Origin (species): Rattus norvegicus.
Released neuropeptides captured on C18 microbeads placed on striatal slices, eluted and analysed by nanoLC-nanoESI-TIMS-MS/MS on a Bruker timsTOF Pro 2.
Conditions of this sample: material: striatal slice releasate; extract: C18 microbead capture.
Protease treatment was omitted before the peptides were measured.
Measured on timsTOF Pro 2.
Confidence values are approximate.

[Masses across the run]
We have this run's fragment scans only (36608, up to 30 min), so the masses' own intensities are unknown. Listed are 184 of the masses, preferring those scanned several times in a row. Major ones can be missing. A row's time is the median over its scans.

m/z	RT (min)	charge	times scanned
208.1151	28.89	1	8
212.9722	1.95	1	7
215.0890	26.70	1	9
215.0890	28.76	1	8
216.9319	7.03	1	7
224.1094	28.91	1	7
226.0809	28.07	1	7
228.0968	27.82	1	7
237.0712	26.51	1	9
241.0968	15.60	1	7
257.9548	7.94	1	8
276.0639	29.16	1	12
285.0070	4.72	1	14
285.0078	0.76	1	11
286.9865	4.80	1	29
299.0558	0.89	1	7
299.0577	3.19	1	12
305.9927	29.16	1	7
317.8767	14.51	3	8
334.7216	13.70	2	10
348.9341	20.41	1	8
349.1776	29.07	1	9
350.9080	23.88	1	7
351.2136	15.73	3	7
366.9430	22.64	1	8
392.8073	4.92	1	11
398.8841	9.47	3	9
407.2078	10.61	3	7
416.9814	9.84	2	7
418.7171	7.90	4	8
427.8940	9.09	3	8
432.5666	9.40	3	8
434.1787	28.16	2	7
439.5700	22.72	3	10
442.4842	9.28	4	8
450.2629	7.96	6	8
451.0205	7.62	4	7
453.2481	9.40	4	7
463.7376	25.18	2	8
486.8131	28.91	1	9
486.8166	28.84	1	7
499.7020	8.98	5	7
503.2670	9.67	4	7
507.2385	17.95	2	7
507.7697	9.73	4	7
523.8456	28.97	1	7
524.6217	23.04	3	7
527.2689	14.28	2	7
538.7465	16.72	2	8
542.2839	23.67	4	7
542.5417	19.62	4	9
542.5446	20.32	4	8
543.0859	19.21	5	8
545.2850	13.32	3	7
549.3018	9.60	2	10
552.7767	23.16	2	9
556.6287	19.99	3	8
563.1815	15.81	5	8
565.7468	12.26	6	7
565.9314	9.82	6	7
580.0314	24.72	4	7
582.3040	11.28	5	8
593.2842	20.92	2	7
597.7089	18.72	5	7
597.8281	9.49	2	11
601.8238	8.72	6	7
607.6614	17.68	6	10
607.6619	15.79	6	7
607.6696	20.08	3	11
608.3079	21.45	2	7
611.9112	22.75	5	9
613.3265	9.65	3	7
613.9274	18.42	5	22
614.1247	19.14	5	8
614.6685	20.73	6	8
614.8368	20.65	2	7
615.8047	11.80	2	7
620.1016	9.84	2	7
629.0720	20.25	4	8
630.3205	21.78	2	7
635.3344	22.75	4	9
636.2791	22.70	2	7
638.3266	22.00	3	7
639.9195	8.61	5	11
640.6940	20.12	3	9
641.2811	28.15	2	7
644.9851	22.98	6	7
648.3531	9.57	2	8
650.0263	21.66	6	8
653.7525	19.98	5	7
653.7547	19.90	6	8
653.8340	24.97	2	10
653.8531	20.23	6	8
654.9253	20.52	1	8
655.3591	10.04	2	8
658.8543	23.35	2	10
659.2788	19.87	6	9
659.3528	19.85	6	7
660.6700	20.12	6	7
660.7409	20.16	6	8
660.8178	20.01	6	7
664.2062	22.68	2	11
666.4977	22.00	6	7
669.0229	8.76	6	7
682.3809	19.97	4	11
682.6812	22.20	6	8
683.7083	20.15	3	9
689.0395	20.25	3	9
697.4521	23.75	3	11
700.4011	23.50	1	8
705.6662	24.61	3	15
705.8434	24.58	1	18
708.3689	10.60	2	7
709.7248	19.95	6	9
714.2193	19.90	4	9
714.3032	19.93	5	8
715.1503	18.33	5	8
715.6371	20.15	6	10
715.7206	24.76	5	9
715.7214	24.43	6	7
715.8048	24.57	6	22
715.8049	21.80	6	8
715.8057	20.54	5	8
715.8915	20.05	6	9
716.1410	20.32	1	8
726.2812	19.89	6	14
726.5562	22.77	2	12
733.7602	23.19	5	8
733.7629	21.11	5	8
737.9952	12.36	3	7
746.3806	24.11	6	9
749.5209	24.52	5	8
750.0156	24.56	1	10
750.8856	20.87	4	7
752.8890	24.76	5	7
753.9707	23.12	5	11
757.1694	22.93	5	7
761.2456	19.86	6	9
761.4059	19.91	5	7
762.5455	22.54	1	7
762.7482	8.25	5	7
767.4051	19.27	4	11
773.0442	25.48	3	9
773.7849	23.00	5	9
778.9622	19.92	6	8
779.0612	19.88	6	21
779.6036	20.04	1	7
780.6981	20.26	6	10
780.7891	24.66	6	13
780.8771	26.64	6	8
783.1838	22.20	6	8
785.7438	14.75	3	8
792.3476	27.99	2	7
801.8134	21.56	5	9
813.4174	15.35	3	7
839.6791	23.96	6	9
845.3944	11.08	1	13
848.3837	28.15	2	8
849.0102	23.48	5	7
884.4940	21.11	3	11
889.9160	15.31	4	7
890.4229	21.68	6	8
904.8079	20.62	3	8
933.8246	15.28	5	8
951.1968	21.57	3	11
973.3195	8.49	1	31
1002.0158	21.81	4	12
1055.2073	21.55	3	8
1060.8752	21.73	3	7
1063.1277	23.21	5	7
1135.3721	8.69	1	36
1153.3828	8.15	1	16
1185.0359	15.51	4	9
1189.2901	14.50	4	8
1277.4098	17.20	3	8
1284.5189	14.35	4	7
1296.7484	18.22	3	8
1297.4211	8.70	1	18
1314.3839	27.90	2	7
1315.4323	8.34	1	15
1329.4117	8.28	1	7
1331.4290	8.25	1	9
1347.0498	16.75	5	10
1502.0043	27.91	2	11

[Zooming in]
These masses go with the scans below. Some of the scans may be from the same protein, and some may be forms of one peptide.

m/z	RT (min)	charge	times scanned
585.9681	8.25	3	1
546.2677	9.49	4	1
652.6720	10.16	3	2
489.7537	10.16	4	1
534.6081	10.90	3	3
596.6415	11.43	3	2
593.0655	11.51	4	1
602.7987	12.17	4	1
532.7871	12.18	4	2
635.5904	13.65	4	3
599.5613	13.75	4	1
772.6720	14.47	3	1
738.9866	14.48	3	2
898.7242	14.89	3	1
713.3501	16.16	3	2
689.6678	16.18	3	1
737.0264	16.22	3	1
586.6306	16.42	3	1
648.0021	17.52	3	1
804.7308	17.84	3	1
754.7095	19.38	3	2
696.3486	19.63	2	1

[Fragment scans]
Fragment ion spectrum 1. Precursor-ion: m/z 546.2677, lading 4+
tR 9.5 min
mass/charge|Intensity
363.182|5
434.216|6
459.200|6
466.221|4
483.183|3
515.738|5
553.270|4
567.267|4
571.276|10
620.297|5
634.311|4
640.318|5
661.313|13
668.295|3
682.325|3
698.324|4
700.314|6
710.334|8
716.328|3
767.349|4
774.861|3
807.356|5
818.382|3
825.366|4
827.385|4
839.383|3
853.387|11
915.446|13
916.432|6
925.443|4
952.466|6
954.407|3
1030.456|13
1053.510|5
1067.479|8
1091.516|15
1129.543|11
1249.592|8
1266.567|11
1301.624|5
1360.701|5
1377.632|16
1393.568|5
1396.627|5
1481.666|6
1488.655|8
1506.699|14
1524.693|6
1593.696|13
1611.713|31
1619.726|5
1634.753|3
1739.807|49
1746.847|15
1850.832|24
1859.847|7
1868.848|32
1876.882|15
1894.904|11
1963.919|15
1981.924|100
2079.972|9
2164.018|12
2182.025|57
Peaks accounted for: [(1981.924, "y17"), (2182.025, "precursor"), (1739.807, "y15"), (1868.848, "y16"), (1611.713, "y14"), (1850.832, "y16-H2O"), (1377.632, "y12-H2O"), (1963.919, "y17-H2O"), (1091.516, "precursor²⁺"), (1506.699, "y13-H2O"), (915.446, "y8"), (1593.696, "y14-H2O"), (661.313, "y17³⁺"), (1030.456, "y9"), (1129.543, "y10"), (1266.567, "y11"), (571.276, "y5"), (1249.592, "b11-H2O"), (1524.693, "y13"), (700.314, "y6"), (434.216, "y4"), (916.432, "b8"), (363.182, "y3"), (515.738, "y9²⁺"), (1053.510, "b9"), (698.324, "y12²⁺"), (634.311, "b11²⁺"), (553.270, "y5-H2O"), (483.183, "internal-SEEH"), (682.325, "y6-H2O")]
Candidates, best first:
- TVLEKSEEHVDSKEHAKES [0.99]
From: Microtubule-associated protein 2 (Map2, P15146)

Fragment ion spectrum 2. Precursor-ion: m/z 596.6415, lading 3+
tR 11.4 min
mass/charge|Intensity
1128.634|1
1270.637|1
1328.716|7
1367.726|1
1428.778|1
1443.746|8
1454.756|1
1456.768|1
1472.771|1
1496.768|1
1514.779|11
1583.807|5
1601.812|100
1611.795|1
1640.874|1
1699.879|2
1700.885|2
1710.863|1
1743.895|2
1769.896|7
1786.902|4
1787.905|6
Peaks accounted for: [(1601.812, "y15"), (1514.779, "y14"), (1443.746, "y13"), (1328.716, "y12"), (1787.905, "precursor"), (1583.807, "y15-H2O"), (1700.885, "y16"), (1128.634, "y10"), (1640.874, "b16"), (1456.768, "b14"), (1428.778, "a14"), (1496.768, "y14-H2O")]
Candidates, best first:
- SVSADAEVARRKSVPSE [0.99]
From: Microtubule-associated protein 2 (Map2, P15146)

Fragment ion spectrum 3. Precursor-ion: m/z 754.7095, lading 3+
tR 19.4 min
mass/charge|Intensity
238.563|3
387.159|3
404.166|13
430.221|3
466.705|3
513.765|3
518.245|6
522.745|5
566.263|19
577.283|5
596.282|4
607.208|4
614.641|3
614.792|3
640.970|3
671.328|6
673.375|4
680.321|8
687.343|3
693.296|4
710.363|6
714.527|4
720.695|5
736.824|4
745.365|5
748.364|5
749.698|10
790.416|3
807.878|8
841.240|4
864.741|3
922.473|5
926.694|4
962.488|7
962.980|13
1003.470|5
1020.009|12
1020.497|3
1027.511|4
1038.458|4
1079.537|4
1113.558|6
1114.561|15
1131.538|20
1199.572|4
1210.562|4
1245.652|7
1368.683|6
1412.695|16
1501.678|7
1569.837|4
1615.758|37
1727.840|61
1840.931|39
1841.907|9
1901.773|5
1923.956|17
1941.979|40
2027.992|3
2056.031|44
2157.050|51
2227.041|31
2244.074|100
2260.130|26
Peaks accounted for: [(1727.840, "b16"), (2157.050, "b20"), (2056.031, "b19"), (1941.979, "b18"), (1840.931, "b17"), (1131.538, "b10"), (566.263, "b10²⁺"), (1923.956, "b18-H2O"), (1412.695, "b13"), (1114.561, "y11-NH3"), (962.980, "b18-NH3²⁺"), (404.166, "y4-H2O"), (1020.009, "b19-NH3²⁺"), (1841.907, "b17 13C"), (807.878, "b15²⁺"), (962.488, "b18-H2O²⁺"), (518.245, "y5-NH3"), (671.328, "b12²⁺"), (745.365, "y7-H2O"), (522.745, "b9²⁺"), (1210.562, "b11-H2O"), (2027.992, "a19"), (430.221, "internal-LTNT"), (1020.497, "b19-NH3²⁺ 13C"), (614.792, "b11²⁺")]
Candidates, best first:
- FNFGRGHDLSPLASDILTNTS [0.99]
From: Microtubule-associated protein 2 (Map2, P15146)

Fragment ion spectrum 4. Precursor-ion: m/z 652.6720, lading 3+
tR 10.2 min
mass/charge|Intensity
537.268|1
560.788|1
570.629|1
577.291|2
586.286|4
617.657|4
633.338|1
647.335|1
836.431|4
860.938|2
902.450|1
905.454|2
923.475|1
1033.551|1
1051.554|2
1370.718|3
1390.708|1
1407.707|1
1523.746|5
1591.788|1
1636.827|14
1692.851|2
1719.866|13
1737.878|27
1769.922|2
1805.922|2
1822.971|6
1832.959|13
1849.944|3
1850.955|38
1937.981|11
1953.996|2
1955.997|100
Peaks accounted for: [(1955.997, "precursor"), (1850.955, "b16"), (1737.878, "b15"), (1636.827, "b14"), (1832.959, "b16-H2O"), (1719.866, "b15-H2O"), (1822.971, "a16"), (1523.746, "b13"), (586.286, "b5"), (836.431, "b7"), (1370.718, "y12"), (1769.922, "y15"), (905.454, "y8"), (1051.554, "b9"), (860.938, "b15-NH3²⁺"), (1033.551, "y9"), (1390.708, "b12-H2O"), (923.475, "b8"), (560.788, "y10²⁺")]
Candidates, best first:
- GEKRDLHSKNKDDLTLS [0.99]
From: Microtubule-associated protein 2 (Map2, P15146)

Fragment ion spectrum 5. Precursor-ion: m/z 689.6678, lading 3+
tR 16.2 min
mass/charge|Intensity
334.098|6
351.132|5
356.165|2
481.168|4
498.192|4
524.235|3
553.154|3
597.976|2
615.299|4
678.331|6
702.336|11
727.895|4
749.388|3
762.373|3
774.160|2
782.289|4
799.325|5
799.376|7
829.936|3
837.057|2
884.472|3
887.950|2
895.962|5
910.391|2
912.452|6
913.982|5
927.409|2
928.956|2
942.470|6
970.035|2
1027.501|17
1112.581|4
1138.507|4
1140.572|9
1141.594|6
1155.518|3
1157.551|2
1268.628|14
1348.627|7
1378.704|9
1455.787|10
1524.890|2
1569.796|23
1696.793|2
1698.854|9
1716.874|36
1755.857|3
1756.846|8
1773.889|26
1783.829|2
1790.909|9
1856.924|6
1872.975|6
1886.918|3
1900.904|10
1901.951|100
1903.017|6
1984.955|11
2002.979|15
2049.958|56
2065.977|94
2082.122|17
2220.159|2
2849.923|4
Peaks accounted for: [(1901.951, "b17"), (1716.874, "b15"), (1773.889, "b16"), (1569.796, "b14"), (1027.501, "b9"), (1268.628, "y11"), (702.336, "b6"), (1140.572, "b10"), (1698.854, "b15-H2O"), (1756.846, "b16-NH3"), (1348.627, "y12-NH3"), (799.376, "b7"), (334.098, "y3-NH3"), (942.470, "b17-H2O²⁺"), (912.452, "b8"), (1141.594, "b10 13C"), (351.132, "y3"), (799.325, "y7"), (1112.581, "a10"), (481.168, "y4-NH3"), (615.299, "b5"), (782.289, "y7-NH3"), (1138.507, "y10-NH3"), (727.895, "b13²⁺"), (498.192, "y4"), (884.472, "a8"), (1155.518, "y10"), (1755.857, "b16-H2O"), (927.409, "y8"), (910.391, "y8-NH3")]
Candidates, best first:
- KKDDQSPLDIKVSDFGQM[Oxidation] [0.99]
From: Microtubule-associated protein 2 (Map2, P15146)

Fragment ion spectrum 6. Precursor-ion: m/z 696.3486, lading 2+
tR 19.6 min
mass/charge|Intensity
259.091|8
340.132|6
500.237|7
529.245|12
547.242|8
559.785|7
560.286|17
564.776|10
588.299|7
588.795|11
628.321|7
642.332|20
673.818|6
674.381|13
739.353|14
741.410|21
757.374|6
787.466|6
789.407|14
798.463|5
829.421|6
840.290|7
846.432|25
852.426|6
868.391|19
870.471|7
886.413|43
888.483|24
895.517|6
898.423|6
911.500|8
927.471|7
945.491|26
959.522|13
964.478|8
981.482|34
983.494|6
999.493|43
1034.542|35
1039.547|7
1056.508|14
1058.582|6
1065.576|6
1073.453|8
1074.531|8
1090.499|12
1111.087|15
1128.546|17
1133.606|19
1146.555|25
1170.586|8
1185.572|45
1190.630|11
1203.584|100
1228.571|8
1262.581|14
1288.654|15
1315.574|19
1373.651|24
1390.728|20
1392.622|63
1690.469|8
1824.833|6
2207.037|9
Peaks accounted for: [(1203.584, "b11"), (1185.572, "b11-H2O"), (886.413, "b8"), (999.493, "b9"), (1034.542, "y10"), (981.482, "b9-H2O"), (1146.555, "b10"), (868.391, "b8-H2O"), (1133.606, "y11"), (1128.546, "b10-H2O"), (739.353, "b7-H2O"), (959.522, "y9-H2O"), (564.776, "b10-H2O²⁺"), (259.091, "b2"), (757.374, "b7")]
Candidates, best first:
- EEVGDKVELFGLG [0.99]
From: Microtubule-associated protein 2 (Map2, P15146)

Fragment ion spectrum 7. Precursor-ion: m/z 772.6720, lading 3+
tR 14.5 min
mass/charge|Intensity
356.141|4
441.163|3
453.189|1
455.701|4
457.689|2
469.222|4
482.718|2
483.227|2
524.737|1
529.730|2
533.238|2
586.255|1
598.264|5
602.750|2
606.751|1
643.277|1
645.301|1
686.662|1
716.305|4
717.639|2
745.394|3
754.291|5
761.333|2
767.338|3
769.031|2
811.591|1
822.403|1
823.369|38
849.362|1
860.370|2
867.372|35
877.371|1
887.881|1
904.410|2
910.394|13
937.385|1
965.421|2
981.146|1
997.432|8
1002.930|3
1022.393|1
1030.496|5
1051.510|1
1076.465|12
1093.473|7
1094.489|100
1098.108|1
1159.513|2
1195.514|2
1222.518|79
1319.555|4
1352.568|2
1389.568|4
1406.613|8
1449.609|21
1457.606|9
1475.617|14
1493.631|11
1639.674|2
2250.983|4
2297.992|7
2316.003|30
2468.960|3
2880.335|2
Peaks accounted for: [(1094.489, "y9"), (1222.518, "b11"), (823.369, "y6"), (867.372, "b8"), (2316.003, "precursor"), (1449.609, "y12"), (1475.617, "b14-H2O"), (910.394, "y7"), (1076.465, "y9-H2O"), (1493.631, "b14"), (997.432, "y8"), (1406.613, "b13"), (1093.473, "b10"), (598.264, "y4"), (1030.496, "y9-CH4SO"), (754.291, "b7"), (1319.555, "b12"), (716.305, "y12-H2O²⁺"), (455.701, "y7²⁺"), (356.141, "internal-PEE"), (469.222, "y3"), (441.163, "b4"), (1159.513, "y10-CH4SO"), (602.750, "b11-H2O²⁺"), (1352.568, "y11"), (482.718, "b9²⁺"), (849.362, "b8-H2O"), (453.189, "internal-PEEP")]
Candidates, best first:
- TSDHPSELPEEPSSPQERM[Oxidation]F [0.99]
From: Microtubule-associated protein 2 (Map2, P15146)

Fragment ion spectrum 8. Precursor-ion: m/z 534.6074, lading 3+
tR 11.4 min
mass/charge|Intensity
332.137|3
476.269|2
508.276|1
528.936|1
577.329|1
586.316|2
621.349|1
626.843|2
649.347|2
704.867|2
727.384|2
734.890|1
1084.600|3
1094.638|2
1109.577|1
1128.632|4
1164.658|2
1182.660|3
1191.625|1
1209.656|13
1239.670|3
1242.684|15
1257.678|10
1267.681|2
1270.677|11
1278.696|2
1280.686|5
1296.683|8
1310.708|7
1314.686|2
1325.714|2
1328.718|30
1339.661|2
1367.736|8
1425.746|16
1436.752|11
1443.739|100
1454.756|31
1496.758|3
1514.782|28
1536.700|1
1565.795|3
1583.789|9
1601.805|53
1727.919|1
Relative to scan 2, this peptide measures about 186.10 Da lighter. The peaks in common include scan 2's y10, y12, y13 and y14. Shifted by that mass: scan 2's b14 to 1270.677 (b12 here), b16 to 1454.756 (b14 here).
Peaks accounted for: [(1443.739, "y13"), (1601.805, "precursor"), (1454.756, "b14"), (1328.718, "y12"), (1514.782, "y14"), (1425.746, "y13-H2O"), (1242.684, "a12"), (1436.752, "b14-H2O"), (1270.677, "b12"), (1257.678, "y11"), (1367.736, "b13"), (1310.708, "y12-H2O"), (1128.632, "y10"), (1496.758, "y14-H2O"), (1084.600, "b10"), (332.137, "y3"), (1239.670, "y11-H2O"), (626.843, "b12-H2O²⁺"), (586.316, "b11²⁺"), (528.936, "precursor-NH3³⁺")]
Candidates, best first:
- SADAEVARRKSVPSE [0.99]
From: Microtubule-associated protein 2 (Map2, P15146)

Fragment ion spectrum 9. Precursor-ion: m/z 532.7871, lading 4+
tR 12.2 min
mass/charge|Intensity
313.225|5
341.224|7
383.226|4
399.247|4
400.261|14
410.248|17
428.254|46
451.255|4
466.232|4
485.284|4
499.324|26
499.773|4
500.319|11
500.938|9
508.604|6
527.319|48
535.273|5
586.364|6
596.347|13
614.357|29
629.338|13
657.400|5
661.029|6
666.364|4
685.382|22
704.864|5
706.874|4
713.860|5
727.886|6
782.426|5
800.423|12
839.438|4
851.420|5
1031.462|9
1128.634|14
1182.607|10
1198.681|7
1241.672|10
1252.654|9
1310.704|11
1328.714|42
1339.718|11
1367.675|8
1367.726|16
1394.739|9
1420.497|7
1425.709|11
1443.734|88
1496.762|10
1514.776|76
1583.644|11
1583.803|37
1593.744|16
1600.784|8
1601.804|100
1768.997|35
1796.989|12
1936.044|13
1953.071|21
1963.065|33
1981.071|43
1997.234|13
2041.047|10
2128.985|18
Against scan 2, this peptide measures about 340.22 Da heavier. Shared peaks include that scan's y10, y12, y13, y14 and y15. Shifted by that mass: scan 2's b14 to 1796.989 (b17 here), b16 to 1981.071 (b19 here).
Peaks accounted for: [(1601.804, "y15"), (1443.734, "y13"), (1514.776, "y14"), (527.319, "b5"), (428.254, "b4"), (1981.071, "b19"), (1328.714, "y12"), (1583.803, "y15-H2O"), (1768.997, "a17"), (1963.065, "b19-H2O"), (614.357, "b6"), (499.324, "a5"), (685.382, "b7"), (1953.071, "a19"), (410.248, "b4-H2O"), (1128.634, "y10"), (400.261, "a4"), (596.347, "b6-H2O"), (629.338, "y11²⁺"), (1796.989, "b17"), (800.423, "b8"), (1310.704, "y12-H2O"), (1425.709, "y13-H2O"), (500.319, "a5 13C"), (1496.762, "y14-H2O"), (341.224, "b3"), (586.364, "a6"), (661.029, "b19³⁺"), (657.400, "a7"), (713.860, "y13-NH3²⁺")]
Candidates, best first:
- RLASVSADAEVARRKSVPSE [0.99]
From: Microtubule-associated protein 2 (Map2, P15146)

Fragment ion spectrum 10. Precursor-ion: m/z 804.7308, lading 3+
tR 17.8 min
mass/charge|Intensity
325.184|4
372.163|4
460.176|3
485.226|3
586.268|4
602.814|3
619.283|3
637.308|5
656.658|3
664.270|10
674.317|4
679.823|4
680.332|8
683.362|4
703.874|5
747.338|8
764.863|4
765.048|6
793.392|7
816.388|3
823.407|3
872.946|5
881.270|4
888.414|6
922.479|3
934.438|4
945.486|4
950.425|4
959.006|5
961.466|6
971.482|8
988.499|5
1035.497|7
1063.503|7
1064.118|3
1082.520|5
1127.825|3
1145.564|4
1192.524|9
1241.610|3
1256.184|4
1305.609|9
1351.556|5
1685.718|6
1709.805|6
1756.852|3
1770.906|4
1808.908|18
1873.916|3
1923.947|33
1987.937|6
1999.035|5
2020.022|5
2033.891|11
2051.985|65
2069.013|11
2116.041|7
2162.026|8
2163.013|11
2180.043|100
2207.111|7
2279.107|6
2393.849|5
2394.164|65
Peaks accounted for: [(2180.043, "b20"), (2051.985, "b19"), (1923.947, "b18"), (1808.908, "b17"), (2163.013, "b20-NH3"), (664.270, "b7"), (1192.524, "b12"), (1305.609, "b13"), (2162.026, "b20-H2O"), (1063.503, "b11"), (1035.497, "a11"), (2116.041, "b20-CH4SO"), (1709.805, "b16"), (961.466, "y8-H2O"), (959.006, "y17-H2O²⁺"), (950.425, "b10"), (586.268, "y5-H2O"), (460.176, "b5-H2O"), (485.226, "internal-DQQL")]
Candidates, best first:
- SGM[Oxidation]SVDAGKTIELKFEVDQQLT [0.90]
From: Microtubule-associated protein 2 (Map2, P15146)

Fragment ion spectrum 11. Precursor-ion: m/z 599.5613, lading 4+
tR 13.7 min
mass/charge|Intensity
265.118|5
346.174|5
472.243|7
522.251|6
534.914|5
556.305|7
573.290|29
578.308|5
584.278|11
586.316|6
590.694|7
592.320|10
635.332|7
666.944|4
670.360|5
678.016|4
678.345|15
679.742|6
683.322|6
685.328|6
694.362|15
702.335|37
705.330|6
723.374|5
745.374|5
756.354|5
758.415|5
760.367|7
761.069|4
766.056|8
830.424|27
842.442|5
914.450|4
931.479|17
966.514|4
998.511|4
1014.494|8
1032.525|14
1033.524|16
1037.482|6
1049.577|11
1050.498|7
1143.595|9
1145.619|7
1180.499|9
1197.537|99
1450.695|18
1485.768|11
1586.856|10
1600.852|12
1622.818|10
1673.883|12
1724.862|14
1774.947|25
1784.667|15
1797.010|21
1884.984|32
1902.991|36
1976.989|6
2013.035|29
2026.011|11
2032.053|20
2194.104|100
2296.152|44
Peaks accounted for: [(2296.152, "y20"), (702.335, "y6"), (1902.991, "y17"), (1884.984, "y17-H2O"), (573.290, "y5"), (830.424, "y7"), (1774.947, "y16"), (2032.053, "y18"), (931.479, "y8"), (1033.524, "y9 13C"), (694.362, "y12²⁺"), (1032.525, "y9"), (1673.883, "y15"), (592.320, "y16³⁺"), (1586.856, "y14"), (1014.494, "y9-H2O"), (766.056, "y20³⁺"), (472.243, "y4"), (1145.619, "y10"), (1976.989, "b18-H2O"), (265.118, "internal-TY"), (758.415, "y13²⁺"), (346.174, "b3-H2O"), (914.450, "y8-NH3"), (678.016, "y18³⁺")]
Candidates, best first:
- VTYEQTSAKELITTKETAPER [0.99]
From: Microtubule-associated protein 2 (Map2, P15146)

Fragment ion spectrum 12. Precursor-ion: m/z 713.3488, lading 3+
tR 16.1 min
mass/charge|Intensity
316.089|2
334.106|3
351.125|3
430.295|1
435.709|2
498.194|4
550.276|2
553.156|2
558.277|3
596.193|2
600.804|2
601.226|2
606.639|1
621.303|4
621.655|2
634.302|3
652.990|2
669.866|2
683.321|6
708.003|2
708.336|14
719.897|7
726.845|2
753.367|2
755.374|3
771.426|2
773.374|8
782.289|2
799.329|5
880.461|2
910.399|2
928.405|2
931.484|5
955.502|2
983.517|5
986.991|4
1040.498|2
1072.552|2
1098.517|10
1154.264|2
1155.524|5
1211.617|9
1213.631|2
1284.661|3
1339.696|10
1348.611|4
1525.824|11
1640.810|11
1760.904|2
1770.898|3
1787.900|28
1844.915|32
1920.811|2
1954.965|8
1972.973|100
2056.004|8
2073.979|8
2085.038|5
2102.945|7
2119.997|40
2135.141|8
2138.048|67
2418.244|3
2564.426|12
Relative to scan 5, this peptide measures about 71.04 Da heavier. The peaks in common include that scan's y3, y4, y7 and y10. Moved by the same mass: that scan's b6 to 773.374 (b7 here), b8 to 983.517 (b9 here), b10 to 1211.617 (b11 here), b14 to 1640.810 (b15 here), b15 to 1787.900 (b16 here).
Peaks accounted for: [(1972.973, "b18"), (1844.915, "b17"), (1787.900, "b16"), (1525.824, "b14"), (1640.810, "b15"), (1339.696, "b12"), (1098.517, "b10"), (1211.617, "b11"), (1954.965, "b18-H2O"), (773.374, "b7"), (719.897, "b13²⁺"), (683.321, "y12²⁺"), (1155.524, "y10"), (799.329, "y7"), (983.517, "b9"), (498.194, "y4"), (986.991, "b18²⁺"), (1348.611, "y12-NH3"), (351.125, "y3"), (755.374, "b7-H2O"), (1770.898, "b16-NH3"), (334.106, "y3-NH3"), (558.277, "b5"), (955.502, "a9"), (1920.811, "y17-H2O"), (435.709, "b8²⁺"), (1040.498, "y9"), (782.289, "y7-NH3"), (726.845, "y13²⁺"), (596.193, "y5-NH3"), (910.399, "y8-NH3")]
Candidates, best first:
- AKKDDQSPLDIKVSDFGQM[Oxidation] [0.99]
From: Microtubule-associated protein 2 (Map2, P15146)

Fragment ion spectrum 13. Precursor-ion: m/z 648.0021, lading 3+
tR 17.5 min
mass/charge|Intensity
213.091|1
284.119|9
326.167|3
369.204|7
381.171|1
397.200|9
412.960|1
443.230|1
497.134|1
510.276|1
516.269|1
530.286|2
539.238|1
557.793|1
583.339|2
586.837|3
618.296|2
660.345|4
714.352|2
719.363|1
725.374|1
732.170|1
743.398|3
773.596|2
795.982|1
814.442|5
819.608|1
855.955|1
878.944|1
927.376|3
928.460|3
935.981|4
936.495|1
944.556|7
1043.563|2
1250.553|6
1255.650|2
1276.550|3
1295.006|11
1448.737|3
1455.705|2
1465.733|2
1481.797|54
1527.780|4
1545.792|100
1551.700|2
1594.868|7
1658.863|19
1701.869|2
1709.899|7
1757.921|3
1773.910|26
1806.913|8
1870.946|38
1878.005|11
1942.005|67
Peaks accounted for: [(1545.792, "y14"), (1942.005, "precursor"), (1481.797, "y14-CH4SO"), (1870.946, "y17"), (1773.910, "y16"), (1658.863, "y15"), (397.200, "b4"), (284.119, "b3"), (369.204, "a4"), (1709.899, "y16-CH4SO"), (1594.868, "y15-CH4SO"), (944.556, "y9"), (814.442, "y8-NH3"), (935.981, "y17²⁺"), (660.345, "y12²⁺"), (1527.780, "y14-H2O"), (586.837, "y11²⁺"), (1448.737, "y13"), (326.167, "internal-PDL"), (743.398, "y7-NH3"), (530.286, "y10²⁺"), (936.495, "y17²⁺ 13C"), (878.944, "y16-NH3²⁺")]
Candidates, best first:
- APDLPEM[Oxidation]LDLAGTRSRLA [0.99]
From: Microtubule-associated protein 2 (Map2, P15146)

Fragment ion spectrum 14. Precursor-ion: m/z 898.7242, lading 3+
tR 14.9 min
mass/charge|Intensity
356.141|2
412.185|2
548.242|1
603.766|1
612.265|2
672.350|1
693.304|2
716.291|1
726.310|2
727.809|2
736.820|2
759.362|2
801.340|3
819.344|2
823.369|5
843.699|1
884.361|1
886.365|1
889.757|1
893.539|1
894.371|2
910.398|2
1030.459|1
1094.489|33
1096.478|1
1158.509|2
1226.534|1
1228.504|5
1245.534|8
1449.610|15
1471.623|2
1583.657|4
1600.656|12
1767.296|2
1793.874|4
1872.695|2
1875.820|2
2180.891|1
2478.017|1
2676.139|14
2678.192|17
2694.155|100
Compared with scan 7, this peptide measures about 378.16 Da heavier. Shared peaks include scan 7's y6, y7, y9 and y12. Shifted by that mass: scan 7's b8 to 1245.534 (b11 here), b10 to 1471.623 (b13 here), b11 to 1600.656 (b14 here).
Peaks accounted for: [(2694.155, "precursor"), (1094.489, "y9"), (1449.610, "y12"), (1600.656, "b14"), (1245.534, "b11"), (1228.504, "b11-NH3"), (823.369, "y6"), (1583.657, "b14-NH3"), (910.398, "y7"), (356.141, "internal-PEE"), (612.265, "y10²⁺"), (1875.820, "y16"), (412.185, "y6²⁺"), (1158.509, "y20²⁺"), (759.362, "y6-CH4SO"), (726.310, "y5"), (727.809, "b13-NH3²⁺"), (1471.623, "b13"), (884.361, "b16-NH3²⁺"), (716.291, "y12-H2O²⁺"), (603.766, "y10-NH3²⁺")]
Candidates, best first:
- QSYTSDHPSELPEEPSSPQERM[Oxidation]F [0.90]
From: Microtubule-associated protein 2 (Map2, P15146)

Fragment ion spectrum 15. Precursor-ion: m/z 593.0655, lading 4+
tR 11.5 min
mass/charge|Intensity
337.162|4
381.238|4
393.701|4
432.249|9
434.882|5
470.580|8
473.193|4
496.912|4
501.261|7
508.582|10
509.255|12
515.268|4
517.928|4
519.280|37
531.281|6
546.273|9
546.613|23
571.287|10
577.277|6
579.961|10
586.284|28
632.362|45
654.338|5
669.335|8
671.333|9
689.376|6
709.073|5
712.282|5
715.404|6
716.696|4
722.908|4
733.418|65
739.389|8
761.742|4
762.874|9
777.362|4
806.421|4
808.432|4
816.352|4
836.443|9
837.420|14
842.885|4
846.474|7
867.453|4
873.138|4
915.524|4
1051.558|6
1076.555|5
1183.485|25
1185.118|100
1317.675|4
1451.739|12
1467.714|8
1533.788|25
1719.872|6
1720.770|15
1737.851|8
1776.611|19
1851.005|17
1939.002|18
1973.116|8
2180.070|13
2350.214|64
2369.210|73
Compared with scan 4, this peptide measures about 413.24 Da heavier. The peaks in common include scan 4's b5, b7, b9 and b15.
Peaks accounted for: [(1185.118, "precursor²⁺"), (2369.210, "precursor"), (733.418, "y7"), (632.362, "y6"), (519.280, "y5"), (586.284, "b5"), (1533.788, "y14"), (508.582, "b13³⁺"), (579.961, "b15³⁺"), (546.273, "b14³⁺"), (432.249, "y4"), (836.443, "b7"), (1737.851, "b15"), (846.474, "y8"), (501.261, "y5-H2O"), (715.404, "y7-H2O"), (1719.872, "b15-H2O"), (1051.558, "b9"), (1076.555, "y10"), (808.432, "a7"), (473.193, "internal-NKDD")]
Candidates, best first:
- GEKRDLHSKNKDDLTLSRSLG [0.90]
From: Microtubule-associated protein 2 (Map2, P15146)

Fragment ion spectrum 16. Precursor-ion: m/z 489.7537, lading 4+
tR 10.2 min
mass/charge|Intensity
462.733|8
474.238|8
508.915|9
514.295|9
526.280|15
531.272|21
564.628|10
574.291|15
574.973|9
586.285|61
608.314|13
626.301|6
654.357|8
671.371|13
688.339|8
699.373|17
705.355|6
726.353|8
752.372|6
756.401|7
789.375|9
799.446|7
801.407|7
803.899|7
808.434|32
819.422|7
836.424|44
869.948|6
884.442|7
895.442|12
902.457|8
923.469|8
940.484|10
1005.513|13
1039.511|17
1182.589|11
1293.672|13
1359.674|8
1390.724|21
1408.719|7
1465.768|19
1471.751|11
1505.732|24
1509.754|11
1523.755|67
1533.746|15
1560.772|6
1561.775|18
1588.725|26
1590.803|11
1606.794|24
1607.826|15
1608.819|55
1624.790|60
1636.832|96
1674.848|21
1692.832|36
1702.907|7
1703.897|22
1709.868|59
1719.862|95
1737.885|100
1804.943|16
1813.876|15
Same neutral mass as scan 4, in a different charge state and at about the same time. Recurring here: that scan's b5, b7, b8, b13, b14 and b15.
Peaks accounted for: [(1737.885, "b15"), (1636.832, "b14"), (1719.862, "b15-H2O"), (1523.755, "b13"), (586.285, "b5"), (1624.790, "y14-NH3"), (1709.868, "a15"), (1608.819, "a14"), (836.424, "b7"), (808.434, "a7"), (1505.732, "b13-H2O"), (1390.724, "b12-H2O"), (699.373, "b6"), (574.291, "b10-H2O²⁺"), (526.280, "b9²⁺"), (1293.672, "b11"), (671.371, "a6"), (923.469, "b8"), (819.422, "b7-NH3"), (1408.719, "b12")]
Candidates, best first:
- GEKRDLHSKNKDDLTLS [0.99]
From: Microtubule-associated protein 2 (Map2, P15146)

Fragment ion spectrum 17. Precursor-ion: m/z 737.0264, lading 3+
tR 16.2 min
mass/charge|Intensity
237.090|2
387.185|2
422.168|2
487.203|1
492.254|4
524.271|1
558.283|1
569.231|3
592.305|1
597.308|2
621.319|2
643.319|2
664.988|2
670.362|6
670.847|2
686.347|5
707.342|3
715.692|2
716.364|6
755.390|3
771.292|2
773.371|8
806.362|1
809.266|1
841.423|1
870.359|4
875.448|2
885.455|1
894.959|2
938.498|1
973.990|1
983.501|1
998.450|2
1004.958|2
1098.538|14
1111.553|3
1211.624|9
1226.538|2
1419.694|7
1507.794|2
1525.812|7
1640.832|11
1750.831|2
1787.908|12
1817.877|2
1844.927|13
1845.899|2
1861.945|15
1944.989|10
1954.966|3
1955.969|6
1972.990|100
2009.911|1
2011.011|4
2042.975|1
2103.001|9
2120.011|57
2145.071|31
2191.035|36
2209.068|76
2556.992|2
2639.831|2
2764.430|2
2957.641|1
Compared with scan 12, this peptide measures about 71.03 Da heavier. The peaks in common include scan 12's b9, b10, b11, b14, b15, b16, b17 and b18. Shifted by that mass: scan 12's y3 to 422.168 (y4 here), y4 to 569.231 (y5 here), y7 to 870.359 (y8 here), y9 to 1111.553 (y10 here), y10 to 1226.538 (y11 here).
Peaks accounted for: [(1972.990, "b18"), (2209.068, "precursor"), (2120.011, "b19"), (1098.538, "b10"), (1844.927, "b17"), (1787.908, "b16"), (1640.832, "b15"), (1944.989, "a18"), (1211.624, "b11"), (2103.001, "b19-NH3"), (773.371, "b7"), (1525.812, "b14"), (1419.694, "y13-NH3"), (1955.969, "b18-NH3"), (670.362, "b12²⁺"), (686.347, "b6"), (870.359, "y8"), (492.254, "b9²⁺"), (569.231, "y5"), (1954.966, "b18-H2O"), (1111.553, "y10"), (1226.538, "y11"), (998.450, "y9"), (715.692, "precursor-CH4SO³⁺"), (387.185, "b7²⁺"), (771.292, "y7"), (1507.794, "b14-H2O"), (237.090, "y2"), (422.168, "y4"), (597.308, "b11-H2O²⁺"), (558.283, "b5"), (2009.911, "y18"), (806.362, "y8-CH4SO"), (983.501, "b9"), (885.455, "b16-H2O²⁺")]
Candidates, best first:
- AKKDDQSPLDIKVSDFGQM[Oxidation]A [0.99]
From: Microtubule-associated protein 2 (Map2, P15146)

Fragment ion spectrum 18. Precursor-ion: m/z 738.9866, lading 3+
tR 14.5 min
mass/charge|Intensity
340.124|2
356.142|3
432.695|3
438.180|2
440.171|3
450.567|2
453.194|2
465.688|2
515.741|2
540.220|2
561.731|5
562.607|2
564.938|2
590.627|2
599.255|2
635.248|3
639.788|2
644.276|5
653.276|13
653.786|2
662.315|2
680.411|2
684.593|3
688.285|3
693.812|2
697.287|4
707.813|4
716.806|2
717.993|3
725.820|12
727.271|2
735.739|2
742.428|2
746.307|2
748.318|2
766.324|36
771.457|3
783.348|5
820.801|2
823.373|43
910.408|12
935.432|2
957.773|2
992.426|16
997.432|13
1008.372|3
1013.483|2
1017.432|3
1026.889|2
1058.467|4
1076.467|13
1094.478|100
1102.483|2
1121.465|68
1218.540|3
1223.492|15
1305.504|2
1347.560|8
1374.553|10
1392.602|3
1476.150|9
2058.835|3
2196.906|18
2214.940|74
Relative to scan 7, the neutral mass is about 101.06 Da lighter. Recurring here: that scan's y6, y7, y8 and y9. Shifted by that mass: scan 7's b8 to 766.324 (b7 here), b10 to 992.426 (b9 here), b11 to 1121.465 (b10 here), b14 to 1392.602 (b13 here).
Peaks accounted for: [(1094.478, "y9"), (2214.940, "precursor"), (1121.465, "b10"), (823.373, "y6"), (766.324, "b7"), (992.426, "b9"), (1223.492, "y10"), (653.276, "b6"), (997.432, "y8"), (1076.467, "y9-H2O"), (910.408, "y7"), (1374.553, "b13-H2O"), (644.276, "b12-H2O²⁺"), (1392.602, "b13"), (356.142, "internal-PEE"), (635.248, "b6-H2O"), (1218.540, "b11"), (340.124, "b3"), (748.318, "b7-H2O"), (540.220, "internal-PEEPS"), (716.806, "y12-NH3²⁺"), (453.194, "internal-PEEP"), (1305.504, "b12"), (662.315, "y5-CH4SO")]
Candidates, best first:
- SDHPSELPEEPSSPQERM[Oxidation]F [0.90]
From: Microtubule-associated protein 2 (Map2, P15146)

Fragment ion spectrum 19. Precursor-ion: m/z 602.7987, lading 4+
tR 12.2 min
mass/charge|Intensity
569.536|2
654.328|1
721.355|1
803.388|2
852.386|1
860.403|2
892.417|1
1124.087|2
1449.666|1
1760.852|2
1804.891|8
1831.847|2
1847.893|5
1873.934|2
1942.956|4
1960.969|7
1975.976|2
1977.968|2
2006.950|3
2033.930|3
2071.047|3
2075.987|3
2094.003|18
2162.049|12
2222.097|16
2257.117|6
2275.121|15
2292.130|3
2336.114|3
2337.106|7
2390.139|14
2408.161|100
Peaks accounted for: [(2408.161, "precursor"), (2094.003, "y18"), (2222.097, "y19"), (2275.121, "b20"), (2162.049, "b19"), (1804.891, "b16"), (2337.106, "y20"), (2257.117, "b20-H2O"), (2006.950, "y17"), (2033.930, "b18"), (2075.987, "y18-H2O"), (803.388, "b14²⁺"), (1449.666, "b13"), (721.355, "b19³⁺")]
Candidates, best first:
- ADKSGLSREFDQDRKANDKLD [0.99]
From: Microtubule-associated protein 2 (Map2, P15146)

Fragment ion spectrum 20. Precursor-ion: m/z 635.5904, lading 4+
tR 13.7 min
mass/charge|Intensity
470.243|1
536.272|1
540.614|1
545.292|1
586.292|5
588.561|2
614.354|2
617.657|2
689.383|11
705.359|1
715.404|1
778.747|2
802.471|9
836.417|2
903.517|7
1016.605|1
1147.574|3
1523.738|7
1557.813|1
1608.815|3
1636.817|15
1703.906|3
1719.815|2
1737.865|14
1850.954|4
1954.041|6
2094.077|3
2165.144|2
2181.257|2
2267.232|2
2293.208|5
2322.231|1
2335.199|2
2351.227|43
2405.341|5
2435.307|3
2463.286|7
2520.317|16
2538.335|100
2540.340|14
Relative to scan 15, the neutral mass is about 170.10 Da heavier. The peaks in common include scan 15's b5 and b15. Shifted by that mass: scan 15's y5 to 689.383 (y7 here), y6 to 802.471 (y8 here), y7 to 903.517 (y9 here), y14 to 1703.906 (y16 here).
Peaks accounted for: [(2351.227, "b21"), (1636.817, "b14"), (1737.865, "b15"), (689.383, "y7"), (802.471, "y8"), (1523.738, "b13"), (903.517, "y9"), (1954.041, "y18"), (586.292, "b5"), (1850.954, "b16"), (2094.077, "b18"), (1608.815, "a14"), (1703.906, "y16"), (617.657, "b16³⁺"), (836.417, "b7"), (1016.605, "y10"), (470.243, "b12³⁺")]
Candidates, best first:
- GEKRDLHSKNKDDLTLSRSLGLG [0.99]
From: Microtubule-associated protein 2 (Map2, P15146)

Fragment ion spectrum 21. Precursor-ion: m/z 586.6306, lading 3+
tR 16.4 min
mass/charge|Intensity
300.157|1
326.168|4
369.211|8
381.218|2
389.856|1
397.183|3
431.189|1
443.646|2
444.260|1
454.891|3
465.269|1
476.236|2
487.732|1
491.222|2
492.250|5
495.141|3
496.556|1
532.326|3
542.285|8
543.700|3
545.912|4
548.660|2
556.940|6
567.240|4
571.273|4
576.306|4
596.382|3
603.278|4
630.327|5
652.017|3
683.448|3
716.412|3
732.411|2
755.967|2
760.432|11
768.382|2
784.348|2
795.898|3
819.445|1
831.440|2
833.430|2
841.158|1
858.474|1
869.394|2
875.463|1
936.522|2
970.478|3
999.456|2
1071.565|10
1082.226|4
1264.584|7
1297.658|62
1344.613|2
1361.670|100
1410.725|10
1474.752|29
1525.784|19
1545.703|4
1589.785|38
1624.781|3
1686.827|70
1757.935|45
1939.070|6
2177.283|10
Against scan 13, the neutral mass is about 184.11 Da lighter. Moved by the same mass: that scan's y9 to 760.432 (y7 here), y14 to 1361.670 (y12 here), y15 to 1474.752 (y13 here), y16 to 1589.785 (y14 here), y17 to 1686.827 (y15 here).
Peaks accounted for: [(1361.670, "y12"), (1686.827, "y15"), (1297.658, "y12-CH4SO"), (1589.785, "y14"), (1474.752, "y13"), (1525.784, "y14-CH4SO"), (760.432, "y7"), (1071.565, "y10-CH4SO"), (492.250, "y13³⁺"), (630.327, "y6-NH3"), (326.168, "internal-PDL"), (576.306, "y5"), (476.236, "b5-H2O"), (875.463, "y8"), (300.157, "internal-DLA")]
Candidates, best first:
- APDLPEM[Oxidation]LDLAGTRSR [0.98]
From: Microtubule-associated protein 2 (Map2, P15146)

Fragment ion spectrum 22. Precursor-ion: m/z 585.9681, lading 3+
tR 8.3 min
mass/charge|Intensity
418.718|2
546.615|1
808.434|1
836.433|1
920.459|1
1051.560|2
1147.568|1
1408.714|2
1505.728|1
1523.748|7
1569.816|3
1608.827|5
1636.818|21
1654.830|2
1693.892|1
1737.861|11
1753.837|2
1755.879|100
Relative to scan 16, the neutral mass is about 200.10 Da lighter. Shared peaks include scan 16's b7, b12, b13 and b14.
Peaks accounted for: [(1755.879, "precursor"), (1636.818, "b14"), (1523.748, "b13"), (1608.827, "a14"), (1569.816, "y13"), (418.718, "b7²⁺"), (1051.560, "b9"), (1408.714, "b12"), (836.433, "b7"), (808.434, "a7"), (920.459, "y8"), (1147.568, "b10-H2O"), (1505.728, "b13-H2O")]
Candidates, best first:
- GEKRDLHSKNKDDLT [0.90]
From: Microtubule-associated protein 2 (Map2, P15146)

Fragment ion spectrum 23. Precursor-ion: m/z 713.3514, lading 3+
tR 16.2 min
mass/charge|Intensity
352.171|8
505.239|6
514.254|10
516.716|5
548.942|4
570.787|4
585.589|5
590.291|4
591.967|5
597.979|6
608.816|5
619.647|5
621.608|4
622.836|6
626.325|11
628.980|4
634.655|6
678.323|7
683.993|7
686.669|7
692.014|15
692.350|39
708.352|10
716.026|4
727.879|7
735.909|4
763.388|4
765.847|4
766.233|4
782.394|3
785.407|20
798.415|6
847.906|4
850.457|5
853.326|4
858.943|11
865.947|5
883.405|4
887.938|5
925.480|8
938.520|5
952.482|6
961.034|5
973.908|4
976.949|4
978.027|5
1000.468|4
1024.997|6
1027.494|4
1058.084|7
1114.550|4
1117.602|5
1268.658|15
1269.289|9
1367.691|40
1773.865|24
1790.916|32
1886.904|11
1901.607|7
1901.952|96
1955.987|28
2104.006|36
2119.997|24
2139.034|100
Against scan 17, the neutral mass is about 71.03 Da lighter. Moved by the same mass: scan 17's b10 to 1027.494 (b9 here), b17 to 1773.865 (b16 here), b18 to 1901.952 (b17 here).
Peaks accounted for: [(1901.952, "b17"), (1773.865, "b16"), (785.407, "b14²⁺"), (692.014, "precursor-CH4SO³⁺"), (1268.658, "b11"), (626.325, "b11-NH3²⁺"), (858.943, "b15²⁺"), (514.254, "b9²⁺"), (727.879, "b13²⁺"), (1024.997, "b18²⁺"), (505.239, "b9-H2O²⁺"), (1027.494, "b9"), (570.787, "b10²⁺"), (853.326, "y8-NH3")]
Candidates, best first:
- KKDDQSPLDIKVSDFGQM[Oxidation]A [0.99]
From: Microtubule-associated protein 2 (Map2, P15146)

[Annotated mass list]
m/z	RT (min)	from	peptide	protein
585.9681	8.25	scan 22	GEKRDLHSKNKDDLT	Map2
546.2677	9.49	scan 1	TVLEKSEEHVDSKEHAKES	Map2
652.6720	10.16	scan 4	GEKRDLHSKNKDDLTLS	Map2
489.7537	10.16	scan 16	GEKRDLHSKNKDDLTLS	Map2
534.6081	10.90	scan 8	SADAEVARRKSVPSE	Map2
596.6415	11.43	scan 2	SVSADAEVARRKSVPSE	Map2
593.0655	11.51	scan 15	GEKRDLHSKNKDDLTLSRSLG	Map2
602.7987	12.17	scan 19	ADKSGLSREFDQDRKANDKLD	Map2
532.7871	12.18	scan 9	RLASVSADAEVARRKSVPSE	Map2
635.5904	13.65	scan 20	GEKRDLHSKNKDDLTLSRSLGLG	Map2
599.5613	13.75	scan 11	VTYEQTSAKELITTKETAPER	Map2
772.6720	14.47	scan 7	TSDHPSELPEEPSSPQERM[Oxidation]F	Map2
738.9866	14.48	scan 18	SDHPSELPEEPSSPQERM[Oxidation]F	Map2
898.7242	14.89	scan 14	QSYTSDHPSELPEEPSSPQERM[Oxidation]F	Map2
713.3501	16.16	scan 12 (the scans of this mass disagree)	AKKDDQSPLDIKVSDFGQM[Oxidation]	Map2
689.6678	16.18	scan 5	KKDDQSPLDIKVSDFGQM[Oxidation]	Map2
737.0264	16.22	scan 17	AKKDDQSPLDIKVSDFGQM[Oxidation]A	Map2
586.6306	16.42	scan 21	APDLPEM[Oxidation]LDLAGTRSR	Map2
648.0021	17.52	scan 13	APDLPEM[Oxidation]LDLAGTRSRLA	Map2
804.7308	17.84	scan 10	SGM[Oxidation]SVDAGKTIELKFEVDQQLT	Map2
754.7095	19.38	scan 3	FNFGRGHDLSPLASDILTNTS	Map2
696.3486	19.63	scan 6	EEVGDKVELFGLG	Map2

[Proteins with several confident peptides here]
- Scans 1, 2, 3, 4, 5, 6, 7, 8, 9, 10, 11, 12, 13, 14, 15, 16, 17, 18, 19, 20, 21, 22 and 23: 22 peptides of Microtubule-associated protein 2 (Map2, P15146). These scans cover residues 641-663, 671-693, 719-739, 807-841, 944-1017 and 1045-1086 of its 1861 residues.